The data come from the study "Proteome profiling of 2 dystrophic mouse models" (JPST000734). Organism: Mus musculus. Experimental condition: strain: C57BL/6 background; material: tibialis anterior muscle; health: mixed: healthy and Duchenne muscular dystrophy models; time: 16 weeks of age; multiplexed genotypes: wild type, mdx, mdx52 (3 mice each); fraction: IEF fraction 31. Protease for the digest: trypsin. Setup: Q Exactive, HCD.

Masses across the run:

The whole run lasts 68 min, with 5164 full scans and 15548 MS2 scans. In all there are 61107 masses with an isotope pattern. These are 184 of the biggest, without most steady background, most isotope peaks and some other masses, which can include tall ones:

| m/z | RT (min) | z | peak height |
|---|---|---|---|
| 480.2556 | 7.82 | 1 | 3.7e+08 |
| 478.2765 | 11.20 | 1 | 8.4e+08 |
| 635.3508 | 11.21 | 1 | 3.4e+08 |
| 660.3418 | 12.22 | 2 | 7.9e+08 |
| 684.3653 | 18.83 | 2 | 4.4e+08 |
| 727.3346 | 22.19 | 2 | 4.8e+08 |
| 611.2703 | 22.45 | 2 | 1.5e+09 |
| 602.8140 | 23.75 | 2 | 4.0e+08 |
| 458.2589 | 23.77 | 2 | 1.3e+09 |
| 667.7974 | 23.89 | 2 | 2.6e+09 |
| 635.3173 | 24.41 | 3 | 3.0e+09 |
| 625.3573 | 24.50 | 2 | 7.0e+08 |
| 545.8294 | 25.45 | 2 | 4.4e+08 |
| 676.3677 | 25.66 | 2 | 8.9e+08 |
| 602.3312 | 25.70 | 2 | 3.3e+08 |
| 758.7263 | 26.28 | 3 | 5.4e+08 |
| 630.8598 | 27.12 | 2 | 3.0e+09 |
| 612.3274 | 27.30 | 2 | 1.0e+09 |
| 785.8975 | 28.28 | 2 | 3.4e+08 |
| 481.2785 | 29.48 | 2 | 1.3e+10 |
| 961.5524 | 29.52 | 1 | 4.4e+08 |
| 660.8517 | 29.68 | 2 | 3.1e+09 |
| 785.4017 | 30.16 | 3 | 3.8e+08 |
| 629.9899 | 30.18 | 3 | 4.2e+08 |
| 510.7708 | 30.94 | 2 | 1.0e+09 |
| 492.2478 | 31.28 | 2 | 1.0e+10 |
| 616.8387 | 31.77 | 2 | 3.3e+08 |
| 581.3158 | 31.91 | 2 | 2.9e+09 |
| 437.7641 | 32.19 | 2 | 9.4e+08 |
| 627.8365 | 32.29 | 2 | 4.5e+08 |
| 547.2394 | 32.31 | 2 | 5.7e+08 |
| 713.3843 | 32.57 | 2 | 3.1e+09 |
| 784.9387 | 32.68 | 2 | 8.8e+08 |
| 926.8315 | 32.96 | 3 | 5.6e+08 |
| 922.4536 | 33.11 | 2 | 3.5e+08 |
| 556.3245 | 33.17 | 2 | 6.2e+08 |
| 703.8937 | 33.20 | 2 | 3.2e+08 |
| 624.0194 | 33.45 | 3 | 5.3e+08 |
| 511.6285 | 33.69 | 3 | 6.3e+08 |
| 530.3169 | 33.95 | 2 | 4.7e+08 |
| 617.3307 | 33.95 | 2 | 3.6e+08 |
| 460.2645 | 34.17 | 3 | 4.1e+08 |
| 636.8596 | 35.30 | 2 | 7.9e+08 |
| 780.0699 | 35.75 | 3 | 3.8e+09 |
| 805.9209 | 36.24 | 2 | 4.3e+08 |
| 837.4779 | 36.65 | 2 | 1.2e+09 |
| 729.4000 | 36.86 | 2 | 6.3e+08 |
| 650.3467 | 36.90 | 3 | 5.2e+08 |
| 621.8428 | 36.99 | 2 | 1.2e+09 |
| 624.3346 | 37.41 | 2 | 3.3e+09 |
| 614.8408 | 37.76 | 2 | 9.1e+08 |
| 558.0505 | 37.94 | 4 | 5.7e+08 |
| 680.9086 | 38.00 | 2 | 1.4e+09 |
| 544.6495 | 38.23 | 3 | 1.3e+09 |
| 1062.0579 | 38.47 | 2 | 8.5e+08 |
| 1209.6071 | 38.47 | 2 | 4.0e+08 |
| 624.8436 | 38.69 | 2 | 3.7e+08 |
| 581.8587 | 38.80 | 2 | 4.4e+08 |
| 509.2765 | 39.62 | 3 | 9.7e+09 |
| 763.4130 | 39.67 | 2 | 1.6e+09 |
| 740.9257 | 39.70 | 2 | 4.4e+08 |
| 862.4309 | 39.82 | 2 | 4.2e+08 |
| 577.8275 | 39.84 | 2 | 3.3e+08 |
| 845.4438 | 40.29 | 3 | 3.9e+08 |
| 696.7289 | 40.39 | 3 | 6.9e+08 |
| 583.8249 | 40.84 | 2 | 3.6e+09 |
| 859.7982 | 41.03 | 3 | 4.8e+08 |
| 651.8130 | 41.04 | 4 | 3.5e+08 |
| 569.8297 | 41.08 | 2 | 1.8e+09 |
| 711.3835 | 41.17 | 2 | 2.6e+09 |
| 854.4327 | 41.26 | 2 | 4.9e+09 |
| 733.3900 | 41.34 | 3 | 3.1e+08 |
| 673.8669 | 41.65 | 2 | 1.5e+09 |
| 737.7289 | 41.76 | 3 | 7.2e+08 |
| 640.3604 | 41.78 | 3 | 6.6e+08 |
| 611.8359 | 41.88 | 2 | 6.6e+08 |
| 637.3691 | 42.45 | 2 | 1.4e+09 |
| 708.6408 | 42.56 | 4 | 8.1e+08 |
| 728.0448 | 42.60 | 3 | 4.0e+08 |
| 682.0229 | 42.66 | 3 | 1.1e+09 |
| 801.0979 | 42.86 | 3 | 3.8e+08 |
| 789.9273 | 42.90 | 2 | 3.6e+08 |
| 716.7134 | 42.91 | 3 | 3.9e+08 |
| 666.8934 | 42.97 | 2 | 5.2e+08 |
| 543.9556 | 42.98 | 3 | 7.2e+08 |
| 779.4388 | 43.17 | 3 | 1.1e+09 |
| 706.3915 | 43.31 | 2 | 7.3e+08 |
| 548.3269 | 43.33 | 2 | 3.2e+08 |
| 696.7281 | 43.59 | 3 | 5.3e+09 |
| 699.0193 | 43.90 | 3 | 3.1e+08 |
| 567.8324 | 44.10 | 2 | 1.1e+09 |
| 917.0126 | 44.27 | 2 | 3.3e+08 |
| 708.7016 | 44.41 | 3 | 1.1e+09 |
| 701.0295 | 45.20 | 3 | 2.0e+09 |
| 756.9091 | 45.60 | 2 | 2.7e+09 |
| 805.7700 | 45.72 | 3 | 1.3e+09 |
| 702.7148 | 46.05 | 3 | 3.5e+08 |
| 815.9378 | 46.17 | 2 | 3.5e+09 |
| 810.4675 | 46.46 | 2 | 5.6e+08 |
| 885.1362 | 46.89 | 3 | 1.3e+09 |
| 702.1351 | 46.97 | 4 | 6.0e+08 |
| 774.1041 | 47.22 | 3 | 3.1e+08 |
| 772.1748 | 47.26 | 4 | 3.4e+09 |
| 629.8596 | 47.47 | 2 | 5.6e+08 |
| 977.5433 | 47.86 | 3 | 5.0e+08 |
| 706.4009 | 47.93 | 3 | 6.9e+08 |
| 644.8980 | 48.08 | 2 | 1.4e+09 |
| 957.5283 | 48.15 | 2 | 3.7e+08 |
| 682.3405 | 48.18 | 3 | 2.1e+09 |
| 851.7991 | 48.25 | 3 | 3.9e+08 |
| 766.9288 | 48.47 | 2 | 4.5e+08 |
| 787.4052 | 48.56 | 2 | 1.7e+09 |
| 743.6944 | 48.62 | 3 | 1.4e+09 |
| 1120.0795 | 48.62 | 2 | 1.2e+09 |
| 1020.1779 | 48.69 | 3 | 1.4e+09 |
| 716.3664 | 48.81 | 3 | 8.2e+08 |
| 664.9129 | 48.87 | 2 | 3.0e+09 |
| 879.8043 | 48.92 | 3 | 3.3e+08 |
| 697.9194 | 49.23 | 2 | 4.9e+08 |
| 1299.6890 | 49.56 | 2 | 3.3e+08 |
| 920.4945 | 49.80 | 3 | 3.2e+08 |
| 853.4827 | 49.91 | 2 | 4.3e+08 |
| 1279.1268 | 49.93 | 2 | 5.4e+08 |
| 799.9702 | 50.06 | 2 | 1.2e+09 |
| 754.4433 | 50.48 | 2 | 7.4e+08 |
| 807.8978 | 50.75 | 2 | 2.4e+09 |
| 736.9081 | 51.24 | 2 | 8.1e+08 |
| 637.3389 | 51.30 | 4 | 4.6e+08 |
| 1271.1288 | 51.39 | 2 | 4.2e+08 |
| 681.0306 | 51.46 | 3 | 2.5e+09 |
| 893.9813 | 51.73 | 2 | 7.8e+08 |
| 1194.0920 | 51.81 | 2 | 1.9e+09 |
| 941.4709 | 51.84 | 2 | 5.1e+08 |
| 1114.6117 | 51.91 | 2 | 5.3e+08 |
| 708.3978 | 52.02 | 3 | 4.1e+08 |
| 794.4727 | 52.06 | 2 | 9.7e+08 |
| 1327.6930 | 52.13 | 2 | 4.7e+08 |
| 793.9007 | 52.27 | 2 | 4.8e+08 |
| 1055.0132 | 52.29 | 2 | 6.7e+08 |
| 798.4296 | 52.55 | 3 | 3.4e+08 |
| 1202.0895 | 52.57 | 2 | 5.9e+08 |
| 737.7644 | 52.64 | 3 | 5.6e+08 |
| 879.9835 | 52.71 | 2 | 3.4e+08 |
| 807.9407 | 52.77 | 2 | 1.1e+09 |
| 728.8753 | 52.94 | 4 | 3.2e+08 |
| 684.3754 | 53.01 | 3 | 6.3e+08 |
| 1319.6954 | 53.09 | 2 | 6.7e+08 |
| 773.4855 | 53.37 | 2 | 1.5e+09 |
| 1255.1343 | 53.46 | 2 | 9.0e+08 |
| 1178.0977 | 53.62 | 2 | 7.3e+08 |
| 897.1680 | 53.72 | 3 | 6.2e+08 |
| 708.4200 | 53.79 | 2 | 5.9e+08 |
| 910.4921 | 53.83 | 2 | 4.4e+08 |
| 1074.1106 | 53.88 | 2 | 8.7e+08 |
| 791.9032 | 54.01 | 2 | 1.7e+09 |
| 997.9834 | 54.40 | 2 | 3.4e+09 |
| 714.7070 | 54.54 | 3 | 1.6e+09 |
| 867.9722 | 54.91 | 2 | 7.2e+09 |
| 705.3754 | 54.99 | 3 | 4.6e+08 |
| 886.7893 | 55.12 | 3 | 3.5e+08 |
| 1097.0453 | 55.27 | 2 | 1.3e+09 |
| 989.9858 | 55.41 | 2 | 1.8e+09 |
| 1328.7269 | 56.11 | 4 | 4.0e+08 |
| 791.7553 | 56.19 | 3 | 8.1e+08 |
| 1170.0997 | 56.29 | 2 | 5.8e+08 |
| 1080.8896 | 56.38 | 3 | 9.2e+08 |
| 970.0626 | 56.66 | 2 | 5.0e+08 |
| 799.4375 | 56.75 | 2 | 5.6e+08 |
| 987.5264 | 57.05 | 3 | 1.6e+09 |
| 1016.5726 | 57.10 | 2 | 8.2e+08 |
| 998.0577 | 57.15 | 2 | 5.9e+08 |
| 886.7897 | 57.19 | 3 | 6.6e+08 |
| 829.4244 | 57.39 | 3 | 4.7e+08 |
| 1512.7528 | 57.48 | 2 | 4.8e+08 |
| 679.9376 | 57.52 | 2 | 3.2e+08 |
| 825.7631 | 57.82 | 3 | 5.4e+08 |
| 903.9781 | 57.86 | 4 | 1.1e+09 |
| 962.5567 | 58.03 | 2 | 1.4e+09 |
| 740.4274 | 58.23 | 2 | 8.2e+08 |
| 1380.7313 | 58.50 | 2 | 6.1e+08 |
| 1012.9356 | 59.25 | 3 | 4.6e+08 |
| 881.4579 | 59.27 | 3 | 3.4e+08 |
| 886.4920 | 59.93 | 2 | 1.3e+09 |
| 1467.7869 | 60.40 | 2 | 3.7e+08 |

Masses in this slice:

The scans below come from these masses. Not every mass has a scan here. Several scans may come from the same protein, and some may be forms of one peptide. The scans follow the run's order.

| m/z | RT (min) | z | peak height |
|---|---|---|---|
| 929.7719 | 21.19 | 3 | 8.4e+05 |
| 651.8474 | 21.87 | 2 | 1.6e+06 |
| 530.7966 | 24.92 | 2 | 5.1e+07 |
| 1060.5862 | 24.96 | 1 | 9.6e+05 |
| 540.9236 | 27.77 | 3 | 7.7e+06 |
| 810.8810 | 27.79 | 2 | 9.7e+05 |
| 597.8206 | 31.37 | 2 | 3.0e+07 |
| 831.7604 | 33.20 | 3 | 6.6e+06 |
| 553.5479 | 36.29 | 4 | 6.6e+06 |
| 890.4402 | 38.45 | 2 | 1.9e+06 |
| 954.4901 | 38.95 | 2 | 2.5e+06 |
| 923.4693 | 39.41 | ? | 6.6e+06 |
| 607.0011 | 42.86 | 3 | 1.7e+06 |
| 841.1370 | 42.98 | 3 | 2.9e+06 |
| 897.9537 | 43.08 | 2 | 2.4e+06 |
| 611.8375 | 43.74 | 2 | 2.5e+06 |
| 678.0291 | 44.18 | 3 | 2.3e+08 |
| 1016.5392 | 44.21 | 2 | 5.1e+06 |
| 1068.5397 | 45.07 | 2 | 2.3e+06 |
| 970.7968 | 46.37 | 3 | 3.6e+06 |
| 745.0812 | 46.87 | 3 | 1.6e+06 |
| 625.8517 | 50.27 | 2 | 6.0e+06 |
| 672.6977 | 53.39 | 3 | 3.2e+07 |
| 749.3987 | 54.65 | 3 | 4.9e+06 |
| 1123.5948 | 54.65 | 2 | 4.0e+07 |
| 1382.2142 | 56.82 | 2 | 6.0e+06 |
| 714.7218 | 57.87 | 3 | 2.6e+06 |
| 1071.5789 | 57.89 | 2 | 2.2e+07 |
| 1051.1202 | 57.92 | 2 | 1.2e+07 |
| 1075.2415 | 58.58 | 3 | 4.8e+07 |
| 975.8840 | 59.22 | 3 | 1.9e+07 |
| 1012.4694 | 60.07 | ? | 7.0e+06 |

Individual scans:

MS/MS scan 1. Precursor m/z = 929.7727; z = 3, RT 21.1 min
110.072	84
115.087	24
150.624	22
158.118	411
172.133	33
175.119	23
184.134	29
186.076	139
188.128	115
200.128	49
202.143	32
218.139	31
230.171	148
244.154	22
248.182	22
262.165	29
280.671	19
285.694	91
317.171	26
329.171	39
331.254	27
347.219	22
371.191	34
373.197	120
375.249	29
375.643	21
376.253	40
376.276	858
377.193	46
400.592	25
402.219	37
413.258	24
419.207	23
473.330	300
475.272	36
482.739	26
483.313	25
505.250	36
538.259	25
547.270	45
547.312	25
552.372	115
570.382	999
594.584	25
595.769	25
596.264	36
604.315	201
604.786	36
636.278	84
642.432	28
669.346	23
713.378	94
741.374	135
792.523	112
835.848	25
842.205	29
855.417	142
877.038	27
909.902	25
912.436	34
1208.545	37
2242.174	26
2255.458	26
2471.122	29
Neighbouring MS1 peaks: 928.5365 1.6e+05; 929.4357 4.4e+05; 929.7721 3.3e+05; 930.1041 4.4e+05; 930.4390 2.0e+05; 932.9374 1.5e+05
Leading candidate: (+229.16)-TGSEHNGPM(+15.99)DGQSGSETSPDPPK(+229.16) selected as M+1, very likely
Source protein: Heat shock 70 kDa protein 4L (Hspa4l, P48722)
Fragment annotation: y1 at 376.28, y2 at 473.33, y3 at 570.38, y3++ at 285.69, b3 at 475.27, b4 at 604.32, b5 at 741.37, b5++ at 371.19, b6 at 855.42, b7 at 912.44, b8++ at 505.25, b10++ at 636.28, y3-H2O at 552.37, b6-H2O++ at 419.21, b15-NH3++ at 835.85, a5 at 713.38, Imm-H at 110.07, whole tag at 230.17

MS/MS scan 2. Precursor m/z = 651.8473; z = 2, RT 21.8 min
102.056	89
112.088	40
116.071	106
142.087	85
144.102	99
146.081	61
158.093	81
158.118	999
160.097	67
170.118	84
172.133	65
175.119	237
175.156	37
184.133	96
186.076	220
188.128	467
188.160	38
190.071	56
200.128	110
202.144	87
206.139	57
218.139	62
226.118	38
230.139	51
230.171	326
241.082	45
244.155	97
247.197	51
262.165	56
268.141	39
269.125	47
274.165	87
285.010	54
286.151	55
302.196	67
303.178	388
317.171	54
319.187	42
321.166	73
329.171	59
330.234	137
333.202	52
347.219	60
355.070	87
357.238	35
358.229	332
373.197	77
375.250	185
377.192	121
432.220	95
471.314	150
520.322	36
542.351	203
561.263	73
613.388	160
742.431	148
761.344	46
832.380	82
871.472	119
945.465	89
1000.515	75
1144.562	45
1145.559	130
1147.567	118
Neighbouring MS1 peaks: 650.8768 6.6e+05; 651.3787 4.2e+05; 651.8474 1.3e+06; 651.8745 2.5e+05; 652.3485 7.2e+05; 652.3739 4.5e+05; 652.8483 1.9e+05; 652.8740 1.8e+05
Leading candidate: (+229.16)-QLAAEEEQR, near certain
Source protein: Plectin (Plec, Q9QXS1)
Fragment annotation: y1 at 175.12, y2 at 303.18, y3 at 432.22, y4 at 561.26, y6 at 761.34, y7 at 832.38, y8 at 945.47, b1 at 358.23, b2 at 471.31, b3 at 542.35, b4 at 613.39, b5 at 742.43, b6 at 871.47, b7 at 1000.52, y1-NH3 at 158.09, y2-NH3 at 286.15, a1 at 330.23, Imm-E at 102.06, Imm-R-NH3 at 112.09, whole tag at 230.17

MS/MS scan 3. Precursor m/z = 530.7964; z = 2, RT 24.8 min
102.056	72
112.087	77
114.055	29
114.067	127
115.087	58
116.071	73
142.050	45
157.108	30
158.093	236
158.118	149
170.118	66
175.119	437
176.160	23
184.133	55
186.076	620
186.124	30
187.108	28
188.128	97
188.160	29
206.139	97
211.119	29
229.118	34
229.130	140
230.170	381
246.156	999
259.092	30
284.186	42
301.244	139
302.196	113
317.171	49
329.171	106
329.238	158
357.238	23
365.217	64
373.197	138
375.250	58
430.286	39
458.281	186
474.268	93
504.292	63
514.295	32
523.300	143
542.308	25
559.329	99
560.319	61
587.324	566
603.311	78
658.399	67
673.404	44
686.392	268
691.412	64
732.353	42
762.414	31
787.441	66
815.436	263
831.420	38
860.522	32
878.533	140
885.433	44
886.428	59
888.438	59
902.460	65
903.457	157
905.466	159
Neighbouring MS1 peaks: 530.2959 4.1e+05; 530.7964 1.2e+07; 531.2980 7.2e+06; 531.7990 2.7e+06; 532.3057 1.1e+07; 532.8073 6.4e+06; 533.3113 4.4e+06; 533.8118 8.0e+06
Leading candidate: (+229.16)-VEEVEAR, near certain
Source protein: 5'-AMP-activated protein kinase catalytic subunit alpha-2 (Prkaa2, Q8BRK8)
Fragment annotation: y1 at 175.12, y2 at 246.16, y4 at 474.27, y5 at 603.31, y6 at 732.35, b1 at 329.24, b2 at 458.28, b3 at 587.32, b4 at 686.39, b5 at 815.44, y1-H2O at 157.11, y1-NH3 at 158.09, y2-NH3 at 229.13, a1 at 301.24, a2 at 430.29, a3 at 559.33, a4 at 658.40, a5 at 787.44, int EV at 229.12, int EE at 259.09, Imm-E at 102.06, Imm-R-NH3 at 112.09, whole tag at 230.17

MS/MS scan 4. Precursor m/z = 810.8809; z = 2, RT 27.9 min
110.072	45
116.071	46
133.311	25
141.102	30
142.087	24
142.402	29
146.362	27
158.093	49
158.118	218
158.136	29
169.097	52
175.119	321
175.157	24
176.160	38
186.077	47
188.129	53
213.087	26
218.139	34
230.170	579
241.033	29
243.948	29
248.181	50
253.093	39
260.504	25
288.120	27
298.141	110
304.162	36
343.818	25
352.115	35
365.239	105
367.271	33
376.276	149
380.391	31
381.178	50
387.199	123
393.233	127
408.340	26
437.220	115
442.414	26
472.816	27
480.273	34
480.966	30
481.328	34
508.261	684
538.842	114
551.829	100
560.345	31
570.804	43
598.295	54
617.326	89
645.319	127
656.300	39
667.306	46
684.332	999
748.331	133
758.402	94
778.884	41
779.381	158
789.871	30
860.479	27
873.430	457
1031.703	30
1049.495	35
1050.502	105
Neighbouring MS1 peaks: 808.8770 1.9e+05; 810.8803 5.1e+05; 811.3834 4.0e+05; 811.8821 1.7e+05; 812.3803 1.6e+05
Leading candidate: (+229.16)-YDHLDPAEM(+15.99)ER, near certain
Source protein: Heat shock 70 kDa protein 4L (Hspa4l, P48722)
Fragment annotation: y1 at 175.12, y2 at 304.16, y6 at 748.33, b1 at 393.23, b2 at 508.26, b3 at 645.32, b4 at 758.40, b5 at 873.43, b5++ at 437.22, y1-NH3 at 158.09, y3-CH4SO at 387.20, y6-CH4SO at 684.33, y9-CH4SO at 1049.50, a1 at 365.24, a3 at 617.33, precursor-CH4SO++ at 778.88, int PAE at 298.14, Imm-H at 110.07, whole tag at 230.17

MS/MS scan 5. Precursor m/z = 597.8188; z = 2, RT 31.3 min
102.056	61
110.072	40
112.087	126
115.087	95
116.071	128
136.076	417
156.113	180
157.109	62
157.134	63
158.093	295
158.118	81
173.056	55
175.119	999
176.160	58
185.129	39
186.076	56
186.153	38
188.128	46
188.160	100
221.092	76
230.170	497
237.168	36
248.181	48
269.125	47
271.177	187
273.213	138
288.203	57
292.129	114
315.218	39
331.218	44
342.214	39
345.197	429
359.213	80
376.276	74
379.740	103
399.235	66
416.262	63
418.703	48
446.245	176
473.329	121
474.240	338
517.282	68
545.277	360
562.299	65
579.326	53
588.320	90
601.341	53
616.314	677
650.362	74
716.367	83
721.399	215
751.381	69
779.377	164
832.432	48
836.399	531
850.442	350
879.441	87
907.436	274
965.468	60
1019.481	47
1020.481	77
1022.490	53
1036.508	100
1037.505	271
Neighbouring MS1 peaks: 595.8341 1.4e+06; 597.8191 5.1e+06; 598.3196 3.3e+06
Leading candidate: (+229.16)-DEAAYGALR, near certain
Source protein: Proteasome activator complex subunit 2 (Psme2, P97372)
Fragment annotation: y1 at 175.12, y2 at 288.20, y4 at 416.26, y5 at 579.33, y6 at 650.36, y7 at 721.40, y8 at 850.44, b1 at 345.20, b2 at 474.24, b3 at 545.28, b4 at 616.31, b5 at 779.38, b6 at 836.40, b7 at 907.44, y1-H2O at 157.11, y1-NH3 at 158.09, y2-NH3 at 271.18, y3-NH3 at 342.21, y4-NH3 at 399.24, y5-NH3 at 562.30, y8-H2O at 832.43, a2 at 446.25, a3 at 517.28, a4 at 588.32, a5 at 751.38, a7 at 879.44, int AL-CO at 157.13, int AL at 185.13, int YG at 221.09, int AYG at 292.13, Imm-E at 102.06, Imm-R-NH3 at 112.09, Imm-Y at 136.08, whole tag at 230.17

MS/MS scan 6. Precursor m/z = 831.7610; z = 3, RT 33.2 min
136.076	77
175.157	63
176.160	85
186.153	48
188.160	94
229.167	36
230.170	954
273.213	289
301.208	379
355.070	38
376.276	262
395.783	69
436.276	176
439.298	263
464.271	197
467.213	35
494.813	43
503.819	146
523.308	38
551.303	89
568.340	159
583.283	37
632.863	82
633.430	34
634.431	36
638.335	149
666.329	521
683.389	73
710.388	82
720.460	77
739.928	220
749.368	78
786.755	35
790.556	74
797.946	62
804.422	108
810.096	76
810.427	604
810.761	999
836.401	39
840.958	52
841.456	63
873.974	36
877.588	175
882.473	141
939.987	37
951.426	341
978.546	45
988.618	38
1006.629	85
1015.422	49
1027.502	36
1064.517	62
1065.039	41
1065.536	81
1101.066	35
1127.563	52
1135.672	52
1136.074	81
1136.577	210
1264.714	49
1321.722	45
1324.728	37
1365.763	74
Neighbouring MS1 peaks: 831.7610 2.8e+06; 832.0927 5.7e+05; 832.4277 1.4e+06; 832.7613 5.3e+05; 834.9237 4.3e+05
Leading candidate: (+229.16)-AYSDM(+15.99)SDLTEEESGK(+229.16)K(+229.16), near certain
Source protein: Regulator of microtubule dynamics protein 3 (Rmdn3, Q3UJU9)
Fragment annotation: y1 at 376.28, y3 at 790.56, y3++ at 395.78, y4 at 877.59, y4++ at 439.30, y5 at 1006.63, y5++ at 503.82, y6 at 1135.67, y6++ at 568.34, y7 at 1264.71, y7++ at 632.86, y8 at 1365.76, y8++ at 683.39, y9++ at 739.93, y11++ at 840.96, b1 at 301.21, b2 at 464.27, b3 at 551.30, b4 at 666.33, b7 at 1015.42, y5-H2O at 988.62, y5-H2O++ at 494.81, b5-CH4SO at 749.37, b6-CH4SO at 836.40, b7-CH4SO at 951.43, b8-CH4SO at 1064.52, a1 at 273.21, a2 at 436.28, a3 at 523.31, a4 at 638.34, precursor-CH4SO+++ at 810.43, Imm-Y at 136.08, whole tag at 230.17, precursor-CH4SO+++ 13C at 810.76, y11++ 13C at 841.46

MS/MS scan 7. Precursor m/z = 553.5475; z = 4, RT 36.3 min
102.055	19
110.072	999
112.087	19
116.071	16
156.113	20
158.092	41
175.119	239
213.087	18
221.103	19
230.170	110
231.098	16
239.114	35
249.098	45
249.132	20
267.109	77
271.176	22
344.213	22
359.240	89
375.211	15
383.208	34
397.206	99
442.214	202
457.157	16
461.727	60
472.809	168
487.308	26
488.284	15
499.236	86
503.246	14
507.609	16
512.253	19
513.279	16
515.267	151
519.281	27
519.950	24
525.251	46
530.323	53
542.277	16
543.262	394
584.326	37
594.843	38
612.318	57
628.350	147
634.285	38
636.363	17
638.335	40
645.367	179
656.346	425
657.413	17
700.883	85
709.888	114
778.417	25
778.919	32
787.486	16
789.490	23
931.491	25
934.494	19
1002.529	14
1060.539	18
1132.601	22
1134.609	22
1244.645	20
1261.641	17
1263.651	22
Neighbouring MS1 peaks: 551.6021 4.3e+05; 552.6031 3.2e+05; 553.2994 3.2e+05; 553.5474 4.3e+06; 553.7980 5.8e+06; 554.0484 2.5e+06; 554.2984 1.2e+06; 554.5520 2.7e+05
Leading candidate: (+229.16)-D(-18.01)DTLHETEDVK(+229.16)EAIR, toss-up; else (+229.16)-DD(-18.01)TLHETEDVK(+229.16)EAIR, toss-up
These differ only in where the modification sits.
Source protein: Cytochrome b-c1 complex subunit 7 (Uqcrb, Q9D855)
Fragment annotation (first sequence): y1 at 175.12, y3 at 359.24, y4 at 488.28, y6++ at 472.81, y7++ at 530.32, y8++ at 594.84, y9++ at 645.37, y10++ at 709.89, y11++ at 778.42, y11+++ at 519.28, b2 at 442.21, b3 at 543.26, b4 at 656.35, b5++ at 397.21, b6++ at 461.73, b7++ at 512.25, b9++ at 634.29, y1-NH3 at 158.09, y2-NH3 at 271.18, y9-H2O++ at 636.36, y10-H2O++ at 700.88, b3-H2O at 525.25, b4-H2O at 638.34, b7-H2O++ at 503.25, a3 at 515.27, a4 at 628.35, int ET-H2O at 213.09, int ET at 231.10, int HE-CO at 239.11, int HE-H2O at 249.10, int HE at 267.11, int K(+229.16)E at 487.31, int VK(+229.16)EA at 657.41, Imm-E at 102.06, Imm-H at 110.07, Imm-R-NH3 at 112.09, whole tag at 230.17, y11++ 13C at 778.92

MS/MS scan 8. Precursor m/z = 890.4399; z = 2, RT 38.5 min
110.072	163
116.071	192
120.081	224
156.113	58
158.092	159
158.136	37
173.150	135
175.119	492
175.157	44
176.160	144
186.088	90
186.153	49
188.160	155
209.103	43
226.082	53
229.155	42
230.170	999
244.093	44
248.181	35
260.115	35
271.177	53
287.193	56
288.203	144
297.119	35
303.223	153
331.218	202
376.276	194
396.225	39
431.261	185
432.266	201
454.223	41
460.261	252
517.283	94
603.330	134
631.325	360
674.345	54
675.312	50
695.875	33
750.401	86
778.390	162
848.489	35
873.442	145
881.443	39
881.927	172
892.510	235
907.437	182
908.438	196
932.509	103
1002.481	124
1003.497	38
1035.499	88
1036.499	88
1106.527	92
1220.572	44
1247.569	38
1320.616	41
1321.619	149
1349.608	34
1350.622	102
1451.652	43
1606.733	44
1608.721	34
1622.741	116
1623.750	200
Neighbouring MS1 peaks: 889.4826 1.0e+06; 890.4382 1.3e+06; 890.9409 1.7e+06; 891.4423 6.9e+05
Leading candidate: (+229.16)-TEGNFEQANEE(+14.02)LR, very likely
Source protein: Voltage-dependent L-type calcium channel subunit alpha-1S (Cacna1s, Q02789)
Fragment annotation: y1 at 175.12, y2 at 288.20, y3 at 431.26, y5 at 674.35, y7 at 873.44, y8 at 1002.48, y11 at 1320.62, b1 at 331.22, b2 at 460.26, b3 at 517.28, b4 at 631.33, b5 at 778.39, b6 at 907.44, b7 at 1035.50, b8 at 1106.53, b9 at 1220.57, b10 at 1349.61, y1-NH3 at 158.09, y2-NH3 at 271.18, a1 at 303.22, a2 at 432.27, a4 at 603.33, a5 at 750.40, a10 at 1321.62, precursor-H2O++ at 881.44, precursor-NH3++ at 881.93, int AN at 186.09, int NE-H2O at 226.08, int NE at 244.09, Imm-F at 120.08, whole tag at 230.17, b6 13C at 908.44, b7 13C at 1036.50

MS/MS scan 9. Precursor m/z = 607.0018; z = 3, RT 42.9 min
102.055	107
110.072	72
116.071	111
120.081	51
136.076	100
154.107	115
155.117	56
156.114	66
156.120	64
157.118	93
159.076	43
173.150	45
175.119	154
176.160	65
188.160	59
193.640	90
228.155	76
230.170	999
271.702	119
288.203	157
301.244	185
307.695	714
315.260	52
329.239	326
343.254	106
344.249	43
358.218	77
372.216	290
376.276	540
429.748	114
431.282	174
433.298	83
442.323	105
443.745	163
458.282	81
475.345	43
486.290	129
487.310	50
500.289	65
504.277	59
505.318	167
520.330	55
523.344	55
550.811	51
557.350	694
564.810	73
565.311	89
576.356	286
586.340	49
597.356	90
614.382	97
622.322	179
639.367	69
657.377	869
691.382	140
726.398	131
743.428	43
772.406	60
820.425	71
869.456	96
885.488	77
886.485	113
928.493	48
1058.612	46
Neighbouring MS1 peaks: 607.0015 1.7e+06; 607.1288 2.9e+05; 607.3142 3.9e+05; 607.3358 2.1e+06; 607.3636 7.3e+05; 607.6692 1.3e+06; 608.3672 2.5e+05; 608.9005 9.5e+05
Leading candidate: (+229.16)-RLDEE(+14.02)LEDAEK(+229.16), very likely
Source protein: 26S proteasome non-ATPase regulatory subunit 6 (Psmd6, Q99JI4)
Fragment annotation: y1 at 376.28, y2 at 505.32, y3 at 576.36, y4 at 691.38, y5 at 820.43, b1++ at 193.64, b3 at 614.38, b3++ at 307.70, b4 at 743.43, b4++ at 372.22, b5 at 886.49, b5++ at 443.75, b6++ at 500.29, b7++ at 564.81, b8++ at 622.32, y2-H2O at 487.31, b3-NH3 at 597.36, b4-NH3 at 726.40, b5-NH3 at 869.46, Imm-E at 102.06, whole tag at 230.17, b7++ 13C at 565.31

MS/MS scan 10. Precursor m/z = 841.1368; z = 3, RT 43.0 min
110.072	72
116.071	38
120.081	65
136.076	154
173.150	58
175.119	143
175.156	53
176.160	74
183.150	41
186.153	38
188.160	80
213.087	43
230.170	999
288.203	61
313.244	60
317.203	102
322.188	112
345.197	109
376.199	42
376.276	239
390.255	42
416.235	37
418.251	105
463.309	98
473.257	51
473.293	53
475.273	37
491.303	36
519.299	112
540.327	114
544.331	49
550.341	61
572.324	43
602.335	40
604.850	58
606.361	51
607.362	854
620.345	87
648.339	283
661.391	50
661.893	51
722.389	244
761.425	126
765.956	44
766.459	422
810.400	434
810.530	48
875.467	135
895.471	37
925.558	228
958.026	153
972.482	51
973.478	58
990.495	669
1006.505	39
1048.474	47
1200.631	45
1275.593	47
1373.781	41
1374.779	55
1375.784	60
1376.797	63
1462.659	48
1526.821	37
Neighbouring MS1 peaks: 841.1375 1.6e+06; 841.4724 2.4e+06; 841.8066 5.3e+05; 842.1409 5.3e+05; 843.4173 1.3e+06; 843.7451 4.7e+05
Leading candidate: (+229.16)-STTELNDPLIEK(+229.16)N(+0.98)GSSK(+229.16), near certain
Source protein: LIM domain only 7 (Lmo7, A0AAQ4VMW3)
Fragment annotation: y1 at 376.28, y2 at 463.31, y3 at 550.34, y4 at 607.36, y5 at 722.39, y6++ at 540.33, y7++ at 604.85, y8++ at 661.39, y10++ at 766.46, b1 at 317.20, b2 at 418.25, b3 at 519.30, b4 at 648.34, b5 at 761.43, b6 at 875.47, b7 at 990.50, b9 at 1200.63, b13++ at 958.03, b7-H2O at 972.48, b7-NH3 at 973.48, a2 at 390.26, a3 at 491.30, a4 at 620.35, int DP at 213.09, int K(+229.16)N(+0.98) at 473.29, int EK(+229.16)N(+0.98) at 602.34, int PLIEK(+229.16) at 810.53, int PLIEK(+229.16)N(+0.98) at 925.56, whole tag at 230.17, y8++ 13C at 661.89

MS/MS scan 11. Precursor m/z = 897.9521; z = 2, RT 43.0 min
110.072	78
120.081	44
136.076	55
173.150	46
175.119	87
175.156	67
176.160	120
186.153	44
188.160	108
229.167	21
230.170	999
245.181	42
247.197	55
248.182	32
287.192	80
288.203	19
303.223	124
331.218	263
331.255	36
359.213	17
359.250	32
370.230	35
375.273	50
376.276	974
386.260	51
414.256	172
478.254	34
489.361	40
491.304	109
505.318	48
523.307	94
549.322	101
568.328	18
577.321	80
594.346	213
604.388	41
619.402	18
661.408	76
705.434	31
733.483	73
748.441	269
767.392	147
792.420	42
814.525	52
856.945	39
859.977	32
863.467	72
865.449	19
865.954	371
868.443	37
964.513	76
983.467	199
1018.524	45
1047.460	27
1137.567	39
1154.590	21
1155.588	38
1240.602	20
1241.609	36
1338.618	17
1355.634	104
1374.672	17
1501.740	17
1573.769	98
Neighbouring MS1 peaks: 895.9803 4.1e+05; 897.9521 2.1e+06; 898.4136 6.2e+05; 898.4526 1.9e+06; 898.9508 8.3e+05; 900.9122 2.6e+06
Leading candidate: (+229.16)-TM(+15.99)YW(+3.99)TDSGLDK(+229.16), very likely
Source protein: Nidogen-2 (Nid2, O88322)
Fragment annotation: y1 at 376.28, y2 at 491.30, y3 at 604.39, y4 at 661.41, y5 at 748.44, y6 at 863.47, y7 at 964.51, y8 at 1154.59, b1 at 331.22, b2 at 478.25, b6 at 1047.46, y1-NH3 at 359.25, y8-NH3 at 1137.57, b2-CH4SO at 414.26, b3-CH4SO at 577.32, b4-CH4SO at 767.39, b5-CH4SO at 868.44, b6-CH4SO at 983.47, b9-CH4SO at 1240.60, b10-CH4SO at 1355.63, a1 at 303.22, precursor-CH4SO++ at 865.95, Imm-Y at 136.08, whole tag at 230.17

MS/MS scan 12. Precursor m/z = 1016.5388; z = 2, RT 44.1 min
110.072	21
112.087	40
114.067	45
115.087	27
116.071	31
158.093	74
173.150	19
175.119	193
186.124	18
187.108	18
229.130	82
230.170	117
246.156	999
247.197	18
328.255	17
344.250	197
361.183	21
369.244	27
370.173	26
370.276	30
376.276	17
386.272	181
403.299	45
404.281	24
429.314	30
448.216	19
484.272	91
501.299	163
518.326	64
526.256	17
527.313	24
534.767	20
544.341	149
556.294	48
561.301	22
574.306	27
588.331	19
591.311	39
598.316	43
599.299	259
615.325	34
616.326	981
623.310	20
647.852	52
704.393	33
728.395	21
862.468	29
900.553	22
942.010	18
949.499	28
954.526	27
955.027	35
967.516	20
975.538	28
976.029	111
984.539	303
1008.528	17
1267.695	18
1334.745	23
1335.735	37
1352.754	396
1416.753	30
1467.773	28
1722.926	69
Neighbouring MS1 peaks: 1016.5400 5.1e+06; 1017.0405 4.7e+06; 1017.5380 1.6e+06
Leading candidate: (+229.16)-RDDPSGQM(+15.99)LLLLSDAR, near certain
Source protein: Plectin (Plec, Q9QXS1)
Fragment annotation: y1 at 175.12, y2 at 246.16, y3 at 361.18, y4 at 448.22, y5 at 561.30, y8 at 900.55, y10++ at 588.33, y13 at 1416.75, b1 at 386.27, b2 at 501.30, b3 at 616.33, b9++ at 623.31, y1-NH3 at 158.09, y2-NH3 at 229.13, y13-CH4SO at 1352.75, b2-NH3 at 484.27, b3-H2O at 598.32, b3-NH3 at 599.30, b14-CH4SO at 1722.93, precursor-CH4SO++ at 984.54, int PSGQ at 370.17, Imm-R-NH3 at 112.09, whole tag at 230.17

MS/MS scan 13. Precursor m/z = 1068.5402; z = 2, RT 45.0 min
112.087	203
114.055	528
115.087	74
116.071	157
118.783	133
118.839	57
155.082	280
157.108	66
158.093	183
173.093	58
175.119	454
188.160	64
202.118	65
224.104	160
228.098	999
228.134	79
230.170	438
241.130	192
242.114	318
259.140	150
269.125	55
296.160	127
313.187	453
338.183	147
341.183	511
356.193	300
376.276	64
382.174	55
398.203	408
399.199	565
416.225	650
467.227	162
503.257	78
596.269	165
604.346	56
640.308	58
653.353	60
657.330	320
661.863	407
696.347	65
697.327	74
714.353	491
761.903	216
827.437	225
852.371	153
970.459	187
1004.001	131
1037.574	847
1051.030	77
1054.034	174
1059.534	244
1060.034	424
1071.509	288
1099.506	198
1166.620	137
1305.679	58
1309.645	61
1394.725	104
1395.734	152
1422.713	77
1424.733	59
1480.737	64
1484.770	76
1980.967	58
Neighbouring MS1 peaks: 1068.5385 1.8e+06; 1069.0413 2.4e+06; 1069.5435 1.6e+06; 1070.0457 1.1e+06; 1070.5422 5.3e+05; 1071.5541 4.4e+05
Leading candidate: (+42.01)-ANLGSEAEREPLLGPGSPGSR, near certain
Source protein: Major facilitator superfamily domain-containing protein 8 (Mfsd8, Q8BH31)
Fragment annotation: y1 at 175.12, y4 at 416.23, y5 at 503.26, y7 at 657.33, y8 at 714.35, y9 at 827.44, y11 at 1037.57, y12 at 1166.62, y13++ at 661.86, y15++ at 761.90, b1 at 114.06, b2 at 228.10, b3 at 341.18, b4 at 398.20, b9 at 970.46, b10 at 1099.51, b12 at 1309.65, b13 at 1422.71, y1-H2O at 157.11, y1-NH3 at 158.09, y4-NH3 at 399.20, y7-NH3 at 640.31, y8-H2O at 696.35, y8-NH3 at 697.33, y13-NH3++ at 653.35, b5-H2O at 467.23, b6-H2O at 596.27, a3 at 313.19, a10 at 1071.51, a13 at 1394.73, precursor-H2O++ at 1059.53, precursor-NH3++ at 1060.03, int GP at 155.08, int PGS-H2O at 224.10, int NL at 228.13, int PGS at 242.11, Imm-R-NH3 at 112.09, a13 13C at 1395.73

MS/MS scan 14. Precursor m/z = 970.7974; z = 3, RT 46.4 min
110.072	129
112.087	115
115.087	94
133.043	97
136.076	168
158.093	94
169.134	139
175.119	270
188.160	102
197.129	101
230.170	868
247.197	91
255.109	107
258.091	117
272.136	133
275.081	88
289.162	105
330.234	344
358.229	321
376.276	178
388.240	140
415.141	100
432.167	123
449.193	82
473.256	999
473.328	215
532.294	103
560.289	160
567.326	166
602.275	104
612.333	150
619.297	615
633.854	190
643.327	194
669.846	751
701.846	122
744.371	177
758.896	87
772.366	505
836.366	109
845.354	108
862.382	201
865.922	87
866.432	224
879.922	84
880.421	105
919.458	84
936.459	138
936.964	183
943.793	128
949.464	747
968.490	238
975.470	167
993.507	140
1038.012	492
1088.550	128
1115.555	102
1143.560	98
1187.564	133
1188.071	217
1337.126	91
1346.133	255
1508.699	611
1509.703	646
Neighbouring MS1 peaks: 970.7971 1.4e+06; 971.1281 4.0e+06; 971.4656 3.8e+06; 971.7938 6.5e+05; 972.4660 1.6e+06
Leading candidate: (+229.16)-QDSM(+15.99)EPVVRDPC(+57.02)YLINEGIC(+57.02)NR, near certain
Source protein: Isoform 3 of TSC22 domain family protein 3 (Tsc22d3, Q9Z2S7-3) (or a close relative)
Fragment annotation: y1 at 175.12, y2 at 289.16, y3 at 449.19, y5 at 619.30, y7 at 862.38, y8 at 975.47, y9 at 1088.55, y12 at 1508.70, y17++ at 1038.01, b1 at 358.23, b2 at 473.26, b3 at 560.29, b5 at 836.37, b10++ at 701.85, y1-NH3 at 158.09, y2-NH3 at 272.14, y3-NH3 at 432.17, y5-NH3 at 602.28, y7-NH3 at 845.35, b4-CH4SO at 643.33, b5-CH4SO at 772.37, b7-CH4SO at 968.49, a1 at 330.23, a3 at 532.29, precursor-CH4SO+++ at 949.46, int PVVRD at 567.33, Imm-R-NH3 at 112.09, Imm-C(cam) at 133.04, Imm-Y at 136.08, whole tag at 230.17, y12 13C at 1509.70

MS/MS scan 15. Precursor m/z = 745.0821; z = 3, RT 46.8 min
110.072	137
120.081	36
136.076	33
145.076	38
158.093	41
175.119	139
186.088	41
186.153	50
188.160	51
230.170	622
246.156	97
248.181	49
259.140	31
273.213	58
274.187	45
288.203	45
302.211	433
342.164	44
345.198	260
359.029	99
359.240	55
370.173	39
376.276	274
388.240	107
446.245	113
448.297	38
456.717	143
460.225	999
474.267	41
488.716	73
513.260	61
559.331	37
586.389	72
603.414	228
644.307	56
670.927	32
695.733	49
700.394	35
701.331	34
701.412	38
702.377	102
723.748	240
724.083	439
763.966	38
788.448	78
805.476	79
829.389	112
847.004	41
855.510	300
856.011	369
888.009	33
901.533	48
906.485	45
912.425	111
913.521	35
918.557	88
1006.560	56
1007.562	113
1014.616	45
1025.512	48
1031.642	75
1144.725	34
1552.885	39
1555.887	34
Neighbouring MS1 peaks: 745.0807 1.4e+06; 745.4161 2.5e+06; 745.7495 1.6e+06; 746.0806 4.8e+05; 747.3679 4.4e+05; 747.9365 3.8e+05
Leading candidate: (+229.16)-DDPSGQM(+15.99)LLLLSDARK(+229.16), near certain
Source protein: Plectin (Plec, Q9QXS1)
Fragment annotation: y1 at 376.28, y3 at 603.41, y3++ at 302.21, y5 at 805.48, y6 at 918.56, y7 at 1031.64, y8 at 1144.73, b1 at 345.20, b2 at 460.23, b4 at 644.31, b5 at 701.33, b6 at 829.39, y3-NH3 at 586.39, y4-NH3 at 701.41, y5-NH3 at 788.45, y6-NH3 at 901.53, y7-NH3 at 1014.62, b7-CH4SO at 912.43, b8-CH4SO at 1025.51, precursor-CH4SO+++ at 723.75, int PSGQ at 370.17, whole tag at 230.17, precursor-CH4SO+++ 13C at 724.08

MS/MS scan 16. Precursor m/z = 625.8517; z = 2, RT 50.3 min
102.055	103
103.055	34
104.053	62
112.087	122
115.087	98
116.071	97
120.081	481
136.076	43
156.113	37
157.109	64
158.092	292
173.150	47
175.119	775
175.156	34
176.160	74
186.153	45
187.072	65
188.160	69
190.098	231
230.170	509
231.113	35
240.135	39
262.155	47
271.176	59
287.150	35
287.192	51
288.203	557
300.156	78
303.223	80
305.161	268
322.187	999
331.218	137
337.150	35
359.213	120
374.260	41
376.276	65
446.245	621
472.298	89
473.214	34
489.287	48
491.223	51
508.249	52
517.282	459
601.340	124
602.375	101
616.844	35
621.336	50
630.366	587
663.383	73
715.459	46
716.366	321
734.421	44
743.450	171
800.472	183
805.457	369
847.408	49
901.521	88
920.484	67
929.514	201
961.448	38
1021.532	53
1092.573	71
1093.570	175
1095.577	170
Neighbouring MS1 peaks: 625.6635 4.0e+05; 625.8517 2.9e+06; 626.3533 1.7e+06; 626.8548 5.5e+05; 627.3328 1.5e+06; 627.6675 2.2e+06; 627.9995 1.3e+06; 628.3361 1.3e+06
Leading candidate: (+229.16)-TDALLGEFR, near certain
Source protein: Dysferlin (Dysf, Q9ESD7)
Fragment annotation: y1 at 175.12, y2 at 322.19, y4 at 508.25, y5 at 621.34, y6 at 734.42, y7 at 805.46, y8 at 920.48, b1 at 331.22, b2 at 446.25, b3 at 517.28, b4 at 630.37, b5 at 743.45, b6 at 800.47, b7 at 929.51, y1-H2O at 157.11, y1-NH3 at 158.09, y2-NH3 at 305.16, y4-NH3 at 491.22, a1 at 303.22, a3 at 489.29, a4 at 602.38, a5 at 715.46, a7 at 901.52, precursor-H2O++ at 616.84, int DA at 187.07, int DAL at 300.16, Imm-E at 102.06, Imm-R-NH3 at 112.09, Imm-F at 120.08, whole tag at 230.17

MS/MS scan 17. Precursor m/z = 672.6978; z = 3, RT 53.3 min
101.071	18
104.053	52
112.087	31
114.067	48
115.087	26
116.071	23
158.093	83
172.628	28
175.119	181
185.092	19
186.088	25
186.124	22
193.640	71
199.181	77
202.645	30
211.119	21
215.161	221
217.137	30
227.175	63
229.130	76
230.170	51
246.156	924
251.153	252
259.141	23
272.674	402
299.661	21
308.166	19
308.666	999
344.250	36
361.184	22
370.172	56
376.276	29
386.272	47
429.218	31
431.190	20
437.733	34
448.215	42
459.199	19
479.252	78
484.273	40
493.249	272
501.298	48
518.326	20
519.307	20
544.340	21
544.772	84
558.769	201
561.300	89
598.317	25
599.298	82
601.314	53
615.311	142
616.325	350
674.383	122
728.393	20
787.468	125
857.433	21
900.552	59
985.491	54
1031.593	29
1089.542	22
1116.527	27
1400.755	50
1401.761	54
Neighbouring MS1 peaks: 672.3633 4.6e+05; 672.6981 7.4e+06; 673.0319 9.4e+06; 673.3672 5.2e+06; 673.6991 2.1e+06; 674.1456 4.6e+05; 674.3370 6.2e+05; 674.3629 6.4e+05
Against scan 12, the neutral mass is about 15.99 Da lighter. The peaks in common include that scan's b2, b3, y1, y2, y3, y4, y5 and y8. Moved by the same mass, divided by the ion's charge: scan 12's b9++ to 615.31, y13 to 1400.76.
Leading candidate: (+229.16)-RDDPSGQMLLLLSDAR, near certain
Source protein: Plectin (Plec, Q9QXS1)
Fragment annotation: y1 at 175.12, y2 at 246.16, y3 at 361.18, y4 at 448.22, y5 at 561.30, y6 at 674.38, y7 at 787.47, y8 at 900.55, y9 at 1031.59, y13 at 1400.76, b1 at 386.27, b1++ at 193.64, b2 at 501.30, b2++ at 251.15, b3 at 616.33, b3++ at 308.67, b6 at 857.43, b6++ at 429.22, b7 at 985.49, b7++ at 493.25, b8 at 1116.53, b8++ at 558.77, b9++ at 615.31, b11++ at 728.39, y1-NH3 at 158.09, y2-NH3 at 229.13, y4-NH3 at 431.19, b2-NH3 at 484.27, b3-H2O at 598.32, b3-NH3 at 599.30, b3-H2O++ at 299.66, int PS at 185.09, int GQ at 186.09, int LL-CO at 199.18, int LL at 227.18, int PSGQ at 370.17, Imm-Q at 101.07, Imm-M at 104.05, Imm-R-NH3 at 112.09, whole tag at 230.17, y13 13C at 1401.76

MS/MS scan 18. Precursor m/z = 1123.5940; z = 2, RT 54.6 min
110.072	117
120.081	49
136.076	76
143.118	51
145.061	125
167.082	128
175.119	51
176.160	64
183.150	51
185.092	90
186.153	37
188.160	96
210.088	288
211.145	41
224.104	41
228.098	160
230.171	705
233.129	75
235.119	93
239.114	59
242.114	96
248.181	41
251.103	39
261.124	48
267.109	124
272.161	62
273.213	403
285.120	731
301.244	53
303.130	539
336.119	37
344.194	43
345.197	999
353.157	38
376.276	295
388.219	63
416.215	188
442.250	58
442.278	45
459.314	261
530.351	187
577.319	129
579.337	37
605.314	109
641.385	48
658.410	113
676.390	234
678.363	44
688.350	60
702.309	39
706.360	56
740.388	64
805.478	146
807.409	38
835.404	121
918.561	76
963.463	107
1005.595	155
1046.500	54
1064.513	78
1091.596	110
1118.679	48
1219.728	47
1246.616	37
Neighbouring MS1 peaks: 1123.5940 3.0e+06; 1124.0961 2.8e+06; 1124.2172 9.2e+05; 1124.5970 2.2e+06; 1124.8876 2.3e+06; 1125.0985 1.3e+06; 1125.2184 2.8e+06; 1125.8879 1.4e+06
Leading candidate: (+229.16)-DPYTEQTISLFQAM(+15.99)K(+229.16), near certain
Source protein: Plectin (Plec, Q9QXS1)
Fragment annotation: y1 at 376.28, b1 at 345.20, b2 at 442.25, b3 at 605.31, b4 at 706.36, b5 at 835.40, b6 at 963.46, b7 at 1064.51, y2-CH4SO at 459.31, y3-CH4SO at 530.35, y4-CH4SO at 658.41, y5-CH4SO at 805.48, y6-CH4SO at 918.56, y7-CH4SO at 1005.60, y8-CH4SO at 1118.68, y9-CH4SO at 1219.73, b4-H2O at 688.35, b7-H2O at 1046.50, b9-H2O at 1246.62, a3 at 577.32, a4 at 678.36, a5 at 807.41, precursor-CH4SO++ at 1091.60, Imm-F at 120.08, Imm-Y at 136.08, whole tag at 230.17

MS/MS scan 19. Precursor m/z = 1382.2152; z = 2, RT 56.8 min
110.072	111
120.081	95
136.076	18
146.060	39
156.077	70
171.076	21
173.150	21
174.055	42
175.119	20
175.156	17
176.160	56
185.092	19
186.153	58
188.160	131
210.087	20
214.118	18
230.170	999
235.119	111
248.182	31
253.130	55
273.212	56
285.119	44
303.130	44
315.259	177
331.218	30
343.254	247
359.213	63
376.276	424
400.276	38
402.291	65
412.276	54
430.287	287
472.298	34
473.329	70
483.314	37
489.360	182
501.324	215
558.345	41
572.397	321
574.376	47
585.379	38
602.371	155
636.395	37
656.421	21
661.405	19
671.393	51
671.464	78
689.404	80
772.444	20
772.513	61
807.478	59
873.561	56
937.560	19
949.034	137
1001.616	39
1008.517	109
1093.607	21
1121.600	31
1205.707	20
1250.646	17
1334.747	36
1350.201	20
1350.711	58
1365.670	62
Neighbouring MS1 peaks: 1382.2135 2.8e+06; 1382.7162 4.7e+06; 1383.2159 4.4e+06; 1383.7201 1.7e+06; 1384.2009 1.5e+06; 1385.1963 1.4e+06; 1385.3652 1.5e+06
Leading candidate: (+229.16)-LSATSTW(+31.99)LEDEGFGATTVM(+15.99)LK(+229.16), very likely
Source protein: Hypoxia up-regulated protein 1 (Hyou1, Q9JKR6)
Fragment annotation: y1 at 376.28, y2 at 489.36, y3 at 636.40, y6 at 937.56, b1 at 343.25, b2 at 430.29, b3 at 501.32, b4 at 602.37, b5 at 689.40, b7 at 1008.52, b8 at 1121.60, b9 at 1250.65, b10 at 1365.67, y3-CH4SO at 572.40, y4-CH4SO at 671.46, y5-CH4SO at 772.51, y6-CH4SO at 873.56, y8-CH4SO at 1001.62, y10-CH4SO at 1205.71, y11-CH4SO at 1334.75, b2-H2O at 412.28, b3-H2O at 483.31, b5-H2O at 671.39, b6-H2O at 772.44, a1 at 315.26, a2 at 402.29, a3 at 473.33, a4 at 574.38, a5 at 661.41, a8 at 1093.61, Imm-F at 120.08, whole tag at 230.17

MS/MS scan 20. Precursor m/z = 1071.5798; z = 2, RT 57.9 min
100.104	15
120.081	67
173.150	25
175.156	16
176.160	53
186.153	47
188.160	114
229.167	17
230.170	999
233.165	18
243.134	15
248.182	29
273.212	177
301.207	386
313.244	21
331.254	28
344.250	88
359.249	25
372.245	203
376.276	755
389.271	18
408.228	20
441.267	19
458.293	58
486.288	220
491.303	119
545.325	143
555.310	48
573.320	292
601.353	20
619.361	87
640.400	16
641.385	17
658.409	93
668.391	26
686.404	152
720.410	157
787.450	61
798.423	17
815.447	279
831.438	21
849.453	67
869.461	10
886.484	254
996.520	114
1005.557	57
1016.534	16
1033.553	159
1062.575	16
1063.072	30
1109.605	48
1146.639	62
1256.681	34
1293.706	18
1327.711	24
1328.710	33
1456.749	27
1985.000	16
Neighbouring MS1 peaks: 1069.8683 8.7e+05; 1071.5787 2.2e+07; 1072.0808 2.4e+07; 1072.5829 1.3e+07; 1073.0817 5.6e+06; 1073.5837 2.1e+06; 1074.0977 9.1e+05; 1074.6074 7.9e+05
Leading candidate: (+229.16)-AANSLEAFIFETQDK(+229.16), near certain
Source protein: Hypoxia up-regulated protein 1 (Hyou1, Q9JKR6)
Fragment annotation: y1 at 376.28, y2 at 491.30, y3 at 619.36, y4 at 720.41, y5 at 849.45, y6 at 996.52, y7 at 1109.61, y7++ at 555.31, y8 at 1256.68, y9 at 1327.71, y10 at 1456.75, b1 at 301.21, b2 at 372.25, b3 at 486.29, b4 at 573.32, b5 at 686.40, b6 at 815.45, b7 at 886.48, b8 at 1033.55, b9 at 1146.64, b10 at 1293.71, y1-NH3 at 359.25, y3-H2O at 601.35, y5-H2O at 831.44, b5-H2O at 668.39, b6-NH3 at 798.42, b7-NH3 at 869.46, b8-NH3 at 1016.53, a1 at 273.21, a2 at 344.25, a3 at 458.29, a4 at 545.33, a5 at 658.41, a6 at 787.45, a8 at 1005.56, precursor-H2O++ at 1062.58, precursor-NH3++ at 1063.07, int LE at 243.13, int FIF at 408.23, Imm-F at 120.08, whole tag at 230.17, y9 13C at 1328.71

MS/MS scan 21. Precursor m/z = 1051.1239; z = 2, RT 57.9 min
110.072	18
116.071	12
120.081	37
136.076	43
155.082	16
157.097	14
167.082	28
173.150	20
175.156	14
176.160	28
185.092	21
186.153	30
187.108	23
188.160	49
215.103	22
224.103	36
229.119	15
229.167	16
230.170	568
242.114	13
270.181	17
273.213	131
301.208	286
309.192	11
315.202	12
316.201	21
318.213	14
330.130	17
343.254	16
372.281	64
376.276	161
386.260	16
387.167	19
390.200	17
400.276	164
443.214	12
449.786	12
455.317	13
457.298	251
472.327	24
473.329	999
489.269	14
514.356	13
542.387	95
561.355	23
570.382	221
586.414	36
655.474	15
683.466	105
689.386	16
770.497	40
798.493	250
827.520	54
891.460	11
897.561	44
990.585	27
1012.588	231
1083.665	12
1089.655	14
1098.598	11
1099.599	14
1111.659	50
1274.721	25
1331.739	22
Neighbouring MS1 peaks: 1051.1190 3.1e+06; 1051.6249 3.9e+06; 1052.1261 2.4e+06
Leading candidate: (+229.16)-AVGLLDVDVYGPSIPK(+229.16), near certain
Source protein: Iron-sulfur cluster transfer protein NUBPL (Nubpl, Q9CWD8)
Fragment annotation: y1 at 376.28, y2 at 473.33, y3 at 586.41, y5 at 770.50, y6 at 827.52, y7 at 990.59, y8 at 1089.66, b1 at 301.21, b2 at 400.28, b3 at 457.30, b4 at 570.38, b5 at 683.47, b6 at 798.49, b7 at 897.56, b8 at 1012.59, b9 at 1111.66, b10 at 1274.72, b11 at 1331.74, y2-H2O at 455.32, a1 at 273.21, a2 at 372.28, a4 at 542.39, a5 at 655.47, a9 at 1083.67, int GP at 155.08, int VG at 157.10, int PS-H2O at 167.08, int PS at 185.09, int DV-CO at 187.11, int DV at 215.10, int GPS-H2O at 224.10, int LD at 229.12, int GPS at 242.11, int VGL at 270.18, int DVD at 330.13, int LDVD at 443.21, Imm-Y at 136.08, whole tag at 230.17

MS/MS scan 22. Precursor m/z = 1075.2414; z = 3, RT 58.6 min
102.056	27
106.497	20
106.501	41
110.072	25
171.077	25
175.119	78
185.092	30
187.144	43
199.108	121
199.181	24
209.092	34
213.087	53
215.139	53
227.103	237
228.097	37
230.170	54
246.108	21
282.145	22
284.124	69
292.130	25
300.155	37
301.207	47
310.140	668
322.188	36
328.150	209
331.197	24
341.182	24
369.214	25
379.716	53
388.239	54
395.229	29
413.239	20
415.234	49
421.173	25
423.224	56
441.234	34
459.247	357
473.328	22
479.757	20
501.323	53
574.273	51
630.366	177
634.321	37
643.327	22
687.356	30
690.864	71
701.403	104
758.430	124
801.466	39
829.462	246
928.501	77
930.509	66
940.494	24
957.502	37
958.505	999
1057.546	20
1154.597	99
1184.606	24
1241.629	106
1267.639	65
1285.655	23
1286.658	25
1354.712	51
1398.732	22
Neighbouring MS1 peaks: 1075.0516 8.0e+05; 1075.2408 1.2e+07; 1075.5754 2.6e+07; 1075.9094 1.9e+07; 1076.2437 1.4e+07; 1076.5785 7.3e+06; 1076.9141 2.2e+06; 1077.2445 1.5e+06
Leading candidate: (+229.16)-ASLEAGAEPETIITSGLISPEGLAIDHFR, near certain
Source protein: Nidogen-2 (Nid2, O88322)
Fragment annotation: y1 at 175.12, y2 at 322.19, y3 at 459.25, y4 at 574.27, y5 at 687.36, y8 at 928.50, y9 at 1057.55, y10 at 1154.60, y11 at 1241.63, y12 at 1354.71, b1 at 301.21, b2 at 388.24, b3 at 501.32, b4 at 630.37, b5 at 701.40, b6 at 758.43, b7 at 829.46, b8 at 958.51, b10 at 1184.61, b11 at 1285.66, b12 at 1398.73, y3-H2O at 441.23, b8-H2O at 940.49, b11-H2O at 1267.64, a3 at 473.33, a7 at 801.47, a8 at 930.51, int SP at 185.09, int TI-CO at 187.14, int EP-CO at 199.11, int EP-H2O at 209.09, int TI at 215.14, int EP at 227.10, int TSG-H2O at 228.10, int TSG at 246.11, int EGL-H2O at 282.15, int PEG at 284.12, int EGL at 300.16, int PET-H2O at 310.14, int PET at 328.15, int LAID at 413.24, Imm-E at 102.06, Imm-H at 110.07, whole tag at 230.17, b11 13C at 1286.66

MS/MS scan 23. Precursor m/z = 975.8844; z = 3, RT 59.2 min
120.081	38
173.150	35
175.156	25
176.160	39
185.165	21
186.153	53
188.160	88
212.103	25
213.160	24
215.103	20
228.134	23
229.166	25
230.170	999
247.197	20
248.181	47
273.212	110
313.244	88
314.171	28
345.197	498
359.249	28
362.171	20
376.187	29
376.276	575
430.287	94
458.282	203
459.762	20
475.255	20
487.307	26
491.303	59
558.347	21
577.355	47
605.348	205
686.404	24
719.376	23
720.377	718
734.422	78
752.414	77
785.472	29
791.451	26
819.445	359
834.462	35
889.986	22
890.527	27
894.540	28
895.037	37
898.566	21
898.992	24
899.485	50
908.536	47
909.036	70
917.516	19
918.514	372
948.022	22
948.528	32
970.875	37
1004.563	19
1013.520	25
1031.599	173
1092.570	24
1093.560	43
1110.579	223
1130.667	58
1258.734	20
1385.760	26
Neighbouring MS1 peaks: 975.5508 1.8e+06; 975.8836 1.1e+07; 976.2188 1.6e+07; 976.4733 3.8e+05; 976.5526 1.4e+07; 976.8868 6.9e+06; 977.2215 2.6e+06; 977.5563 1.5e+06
Leading candidate: (+229.16)-DLFDVVIVQAEK(+229.16)PNFFNDK(+229.16), near certain
Source protein: 5'-nucleotidase domain-containing protein 3 (Nt5dc3, Q3UHB1)
Fragment annotation: y1 at 376.28, y2 at 491.30, y4 at 752.41, y5 at 899.49, y6 at 1013.52, y7 at 1110.58, y8++ at 734.42, y10++ at 834.46, y12++ at 948.02, y13++ at 1004.56, b1 at 345.20, b2 at 458.28, b3 at 605.35, b4 at 720.38, b5 at 819.45, b6 at 918.51, b7 at 1031.60, b8 at 1130.67, b9 at 1258.73, b12++ at 908.54, y1-NH3 at 359.25, y7-H2O at 1092.57, y7-NH3 at 1093.56, y11-NH3++ at 889.99, a2 at 430.29, a3 at 577.36, a5 at 791.45, int VI-CO at 185.17, int PN at 212.10, int VI at 213.16, int DV at 215.10, int VQ at 228.13, int DVV at 314.17, int FDV at 362.17, int LFD at 376.19, int LFDV at 475.26, int EK(+229.16) at 487.31, int AEK(+229.16) at 558.35, int QAEK(+229.16) at 686.40, Imm-F at 120.08, whole tag at 230.17, b12++ 13C at 909.04, y12++ 13C at 948.53

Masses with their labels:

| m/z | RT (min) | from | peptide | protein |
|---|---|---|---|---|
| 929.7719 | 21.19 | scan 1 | (+229.16)-TGSEHNGPM(+15.99)DGQSGSETSPDPPK(+229.16) selected as M+1 | Hspa4l |
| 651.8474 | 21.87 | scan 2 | (+229.16)-QLAAEEEQR | Plec |
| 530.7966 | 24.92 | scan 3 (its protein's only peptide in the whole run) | (+229.16)-VEEVEAR | Prkaa2 (rests on one peptide) |
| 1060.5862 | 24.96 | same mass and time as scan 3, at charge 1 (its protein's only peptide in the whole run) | (+229.16)-VEEVEAR | Prkaa2 (rests on one peptide) |
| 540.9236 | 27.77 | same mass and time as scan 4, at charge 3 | (+229.16)-YDHLDPAEM(+15.99)ER | Hspa4l |
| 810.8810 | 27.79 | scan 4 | (+229.16)-YDHLDPAEM(+15.99)ER | Hspa4l |
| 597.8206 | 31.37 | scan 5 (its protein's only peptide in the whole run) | (+229.16)-DEAAYGALR | Psme2 (rests on one peptide) |
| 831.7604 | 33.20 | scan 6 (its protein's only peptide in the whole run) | (+229.16)-AYSDM(+15.99)SDLTEEESGK(+229.16)K(+229.16) | Rmdn3 (rests on one peptide) |
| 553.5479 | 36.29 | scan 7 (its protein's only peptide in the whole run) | (+229.16)-D(-18.01)DTLHETEDVK(+229.16)EAIR (site uncertain) | Uqcrb (rests on one peptide) |
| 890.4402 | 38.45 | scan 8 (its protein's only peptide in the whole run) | (+229.16)-TEGNFEQANEE(+14.02)LR | Cacna1s (rests on one peptide) |
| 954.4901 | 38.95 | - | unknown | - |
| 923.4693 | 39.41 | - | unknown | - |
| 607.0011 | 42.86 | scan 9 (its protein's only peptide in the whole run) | (+229.16)-RLDEE(+14.02)LEDAEK(+229.16) | Psmd6 (rests on one peptide) |
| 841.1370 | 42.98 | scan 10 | (+229.16)-STTELNDPLIEK(+229.16)N(+0.98)GSSK(+229.16) | Lmo7 |
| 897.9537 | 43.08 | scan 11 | (+229.16)-TM(+15.99)YW(+3.99)TDSGLDK(+229.16) | Nid2 |
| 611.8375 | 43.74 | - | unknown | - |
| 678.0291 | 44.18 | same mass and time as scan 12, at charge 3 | (+229.16)-RDDPSGQM(+15.99)LLLLSDAR | Plec |
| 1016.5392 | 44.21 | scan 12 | (+229.16)-RDDPSGQM(+15.99)LLLLSDAR | Plec |
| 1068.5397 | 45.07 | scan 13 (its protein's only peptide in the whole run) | (+42.01)-ANLGSEAEREPLLGPGSPGSR | Mfsd8 (rests on one peptide) |
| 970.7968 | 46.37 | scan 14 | (+229.16)-QDSM(+15.99)EPVVRDPC(+57.02)YLINEGIC(+57.02)NR | Tsc22d3 (or a close relative) |
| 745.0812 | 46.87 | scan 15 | (+229.16)-DDPSGQM(+15.99)LLLLSDARK(+229.16) | Plec |
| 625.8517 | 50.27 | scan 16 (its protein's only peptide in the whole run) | (+229.16)-TDALLGEFR | Dysf (rests on one peptide) |
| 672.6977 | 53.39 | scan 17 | (+229.16)-RDDPSGQMLLLLSDAR | Plec |
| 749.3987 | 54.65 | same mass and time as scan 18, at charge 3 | (+229.16)-DPYTEQTISLFQAM(+15.99)K(+229.16) | Plec |
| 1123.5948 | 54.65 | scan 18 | (+229.16)-DPYTEQTISLFQAM(+15.99)K(+229.16) | Plec |
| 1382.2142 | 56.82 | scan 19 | (+229.16)-LSATSTW(+31.99)LEDEGFGATTVM(+15.99)LK(+229.16) | Hyou1 |
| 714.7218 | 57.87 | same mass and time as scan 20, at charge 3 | (+229.16)-AANSLEAFIFETQDK(+229.16) | Hyou1 |
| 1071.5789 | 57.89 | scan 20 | (+229.16)-AANSLEAFIFETQDK(+229.16) | Hyou1 |
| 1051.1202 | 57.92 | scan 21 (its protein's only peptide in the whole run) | (+229.16)-AVGLLDVDVYGPSIPK(+229.16) | Nubpl (rests on one peptide) |
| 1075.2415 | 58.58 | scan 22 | (+229.16)-ASLEAGAEPETIITSGLISPEGLAIDHFR | Nid2 |
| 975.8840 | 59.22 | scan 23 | (+229.16)-DLFDVVIVQAEK(+229.16)PNFFNDK(+229.16) | Nt5dc3 |
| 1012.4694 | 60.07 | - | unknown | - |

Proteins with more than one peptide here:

- Scans 1 and 4: 2 peptides of Heat shock 70 kDa protein 4L (Hspa4l, P48722). These scans cover residues 726-736 and 802-824 of its 838 residues.
- Scans 2, 12, 15, 17 and 18: 4 peptides of Plectin (Plec, Q9QXS1). These scans cover residues 2119-2127, 3917-3931 and 4010-4026 of its 4691 residues.
- Scans 11 and 22: 2 peptides of Nidogen-2 (Nid2, O88322). These scans cover residues 1197-1225 and 1227-1237 of its 1403 residues.
- Scans 19 and 20: 2 peptides of Hypoxia up-regulated protein 1 (Hyou1, Q9JKR6). These scans cover residues 739-753 and 775-795 of its 999 residues.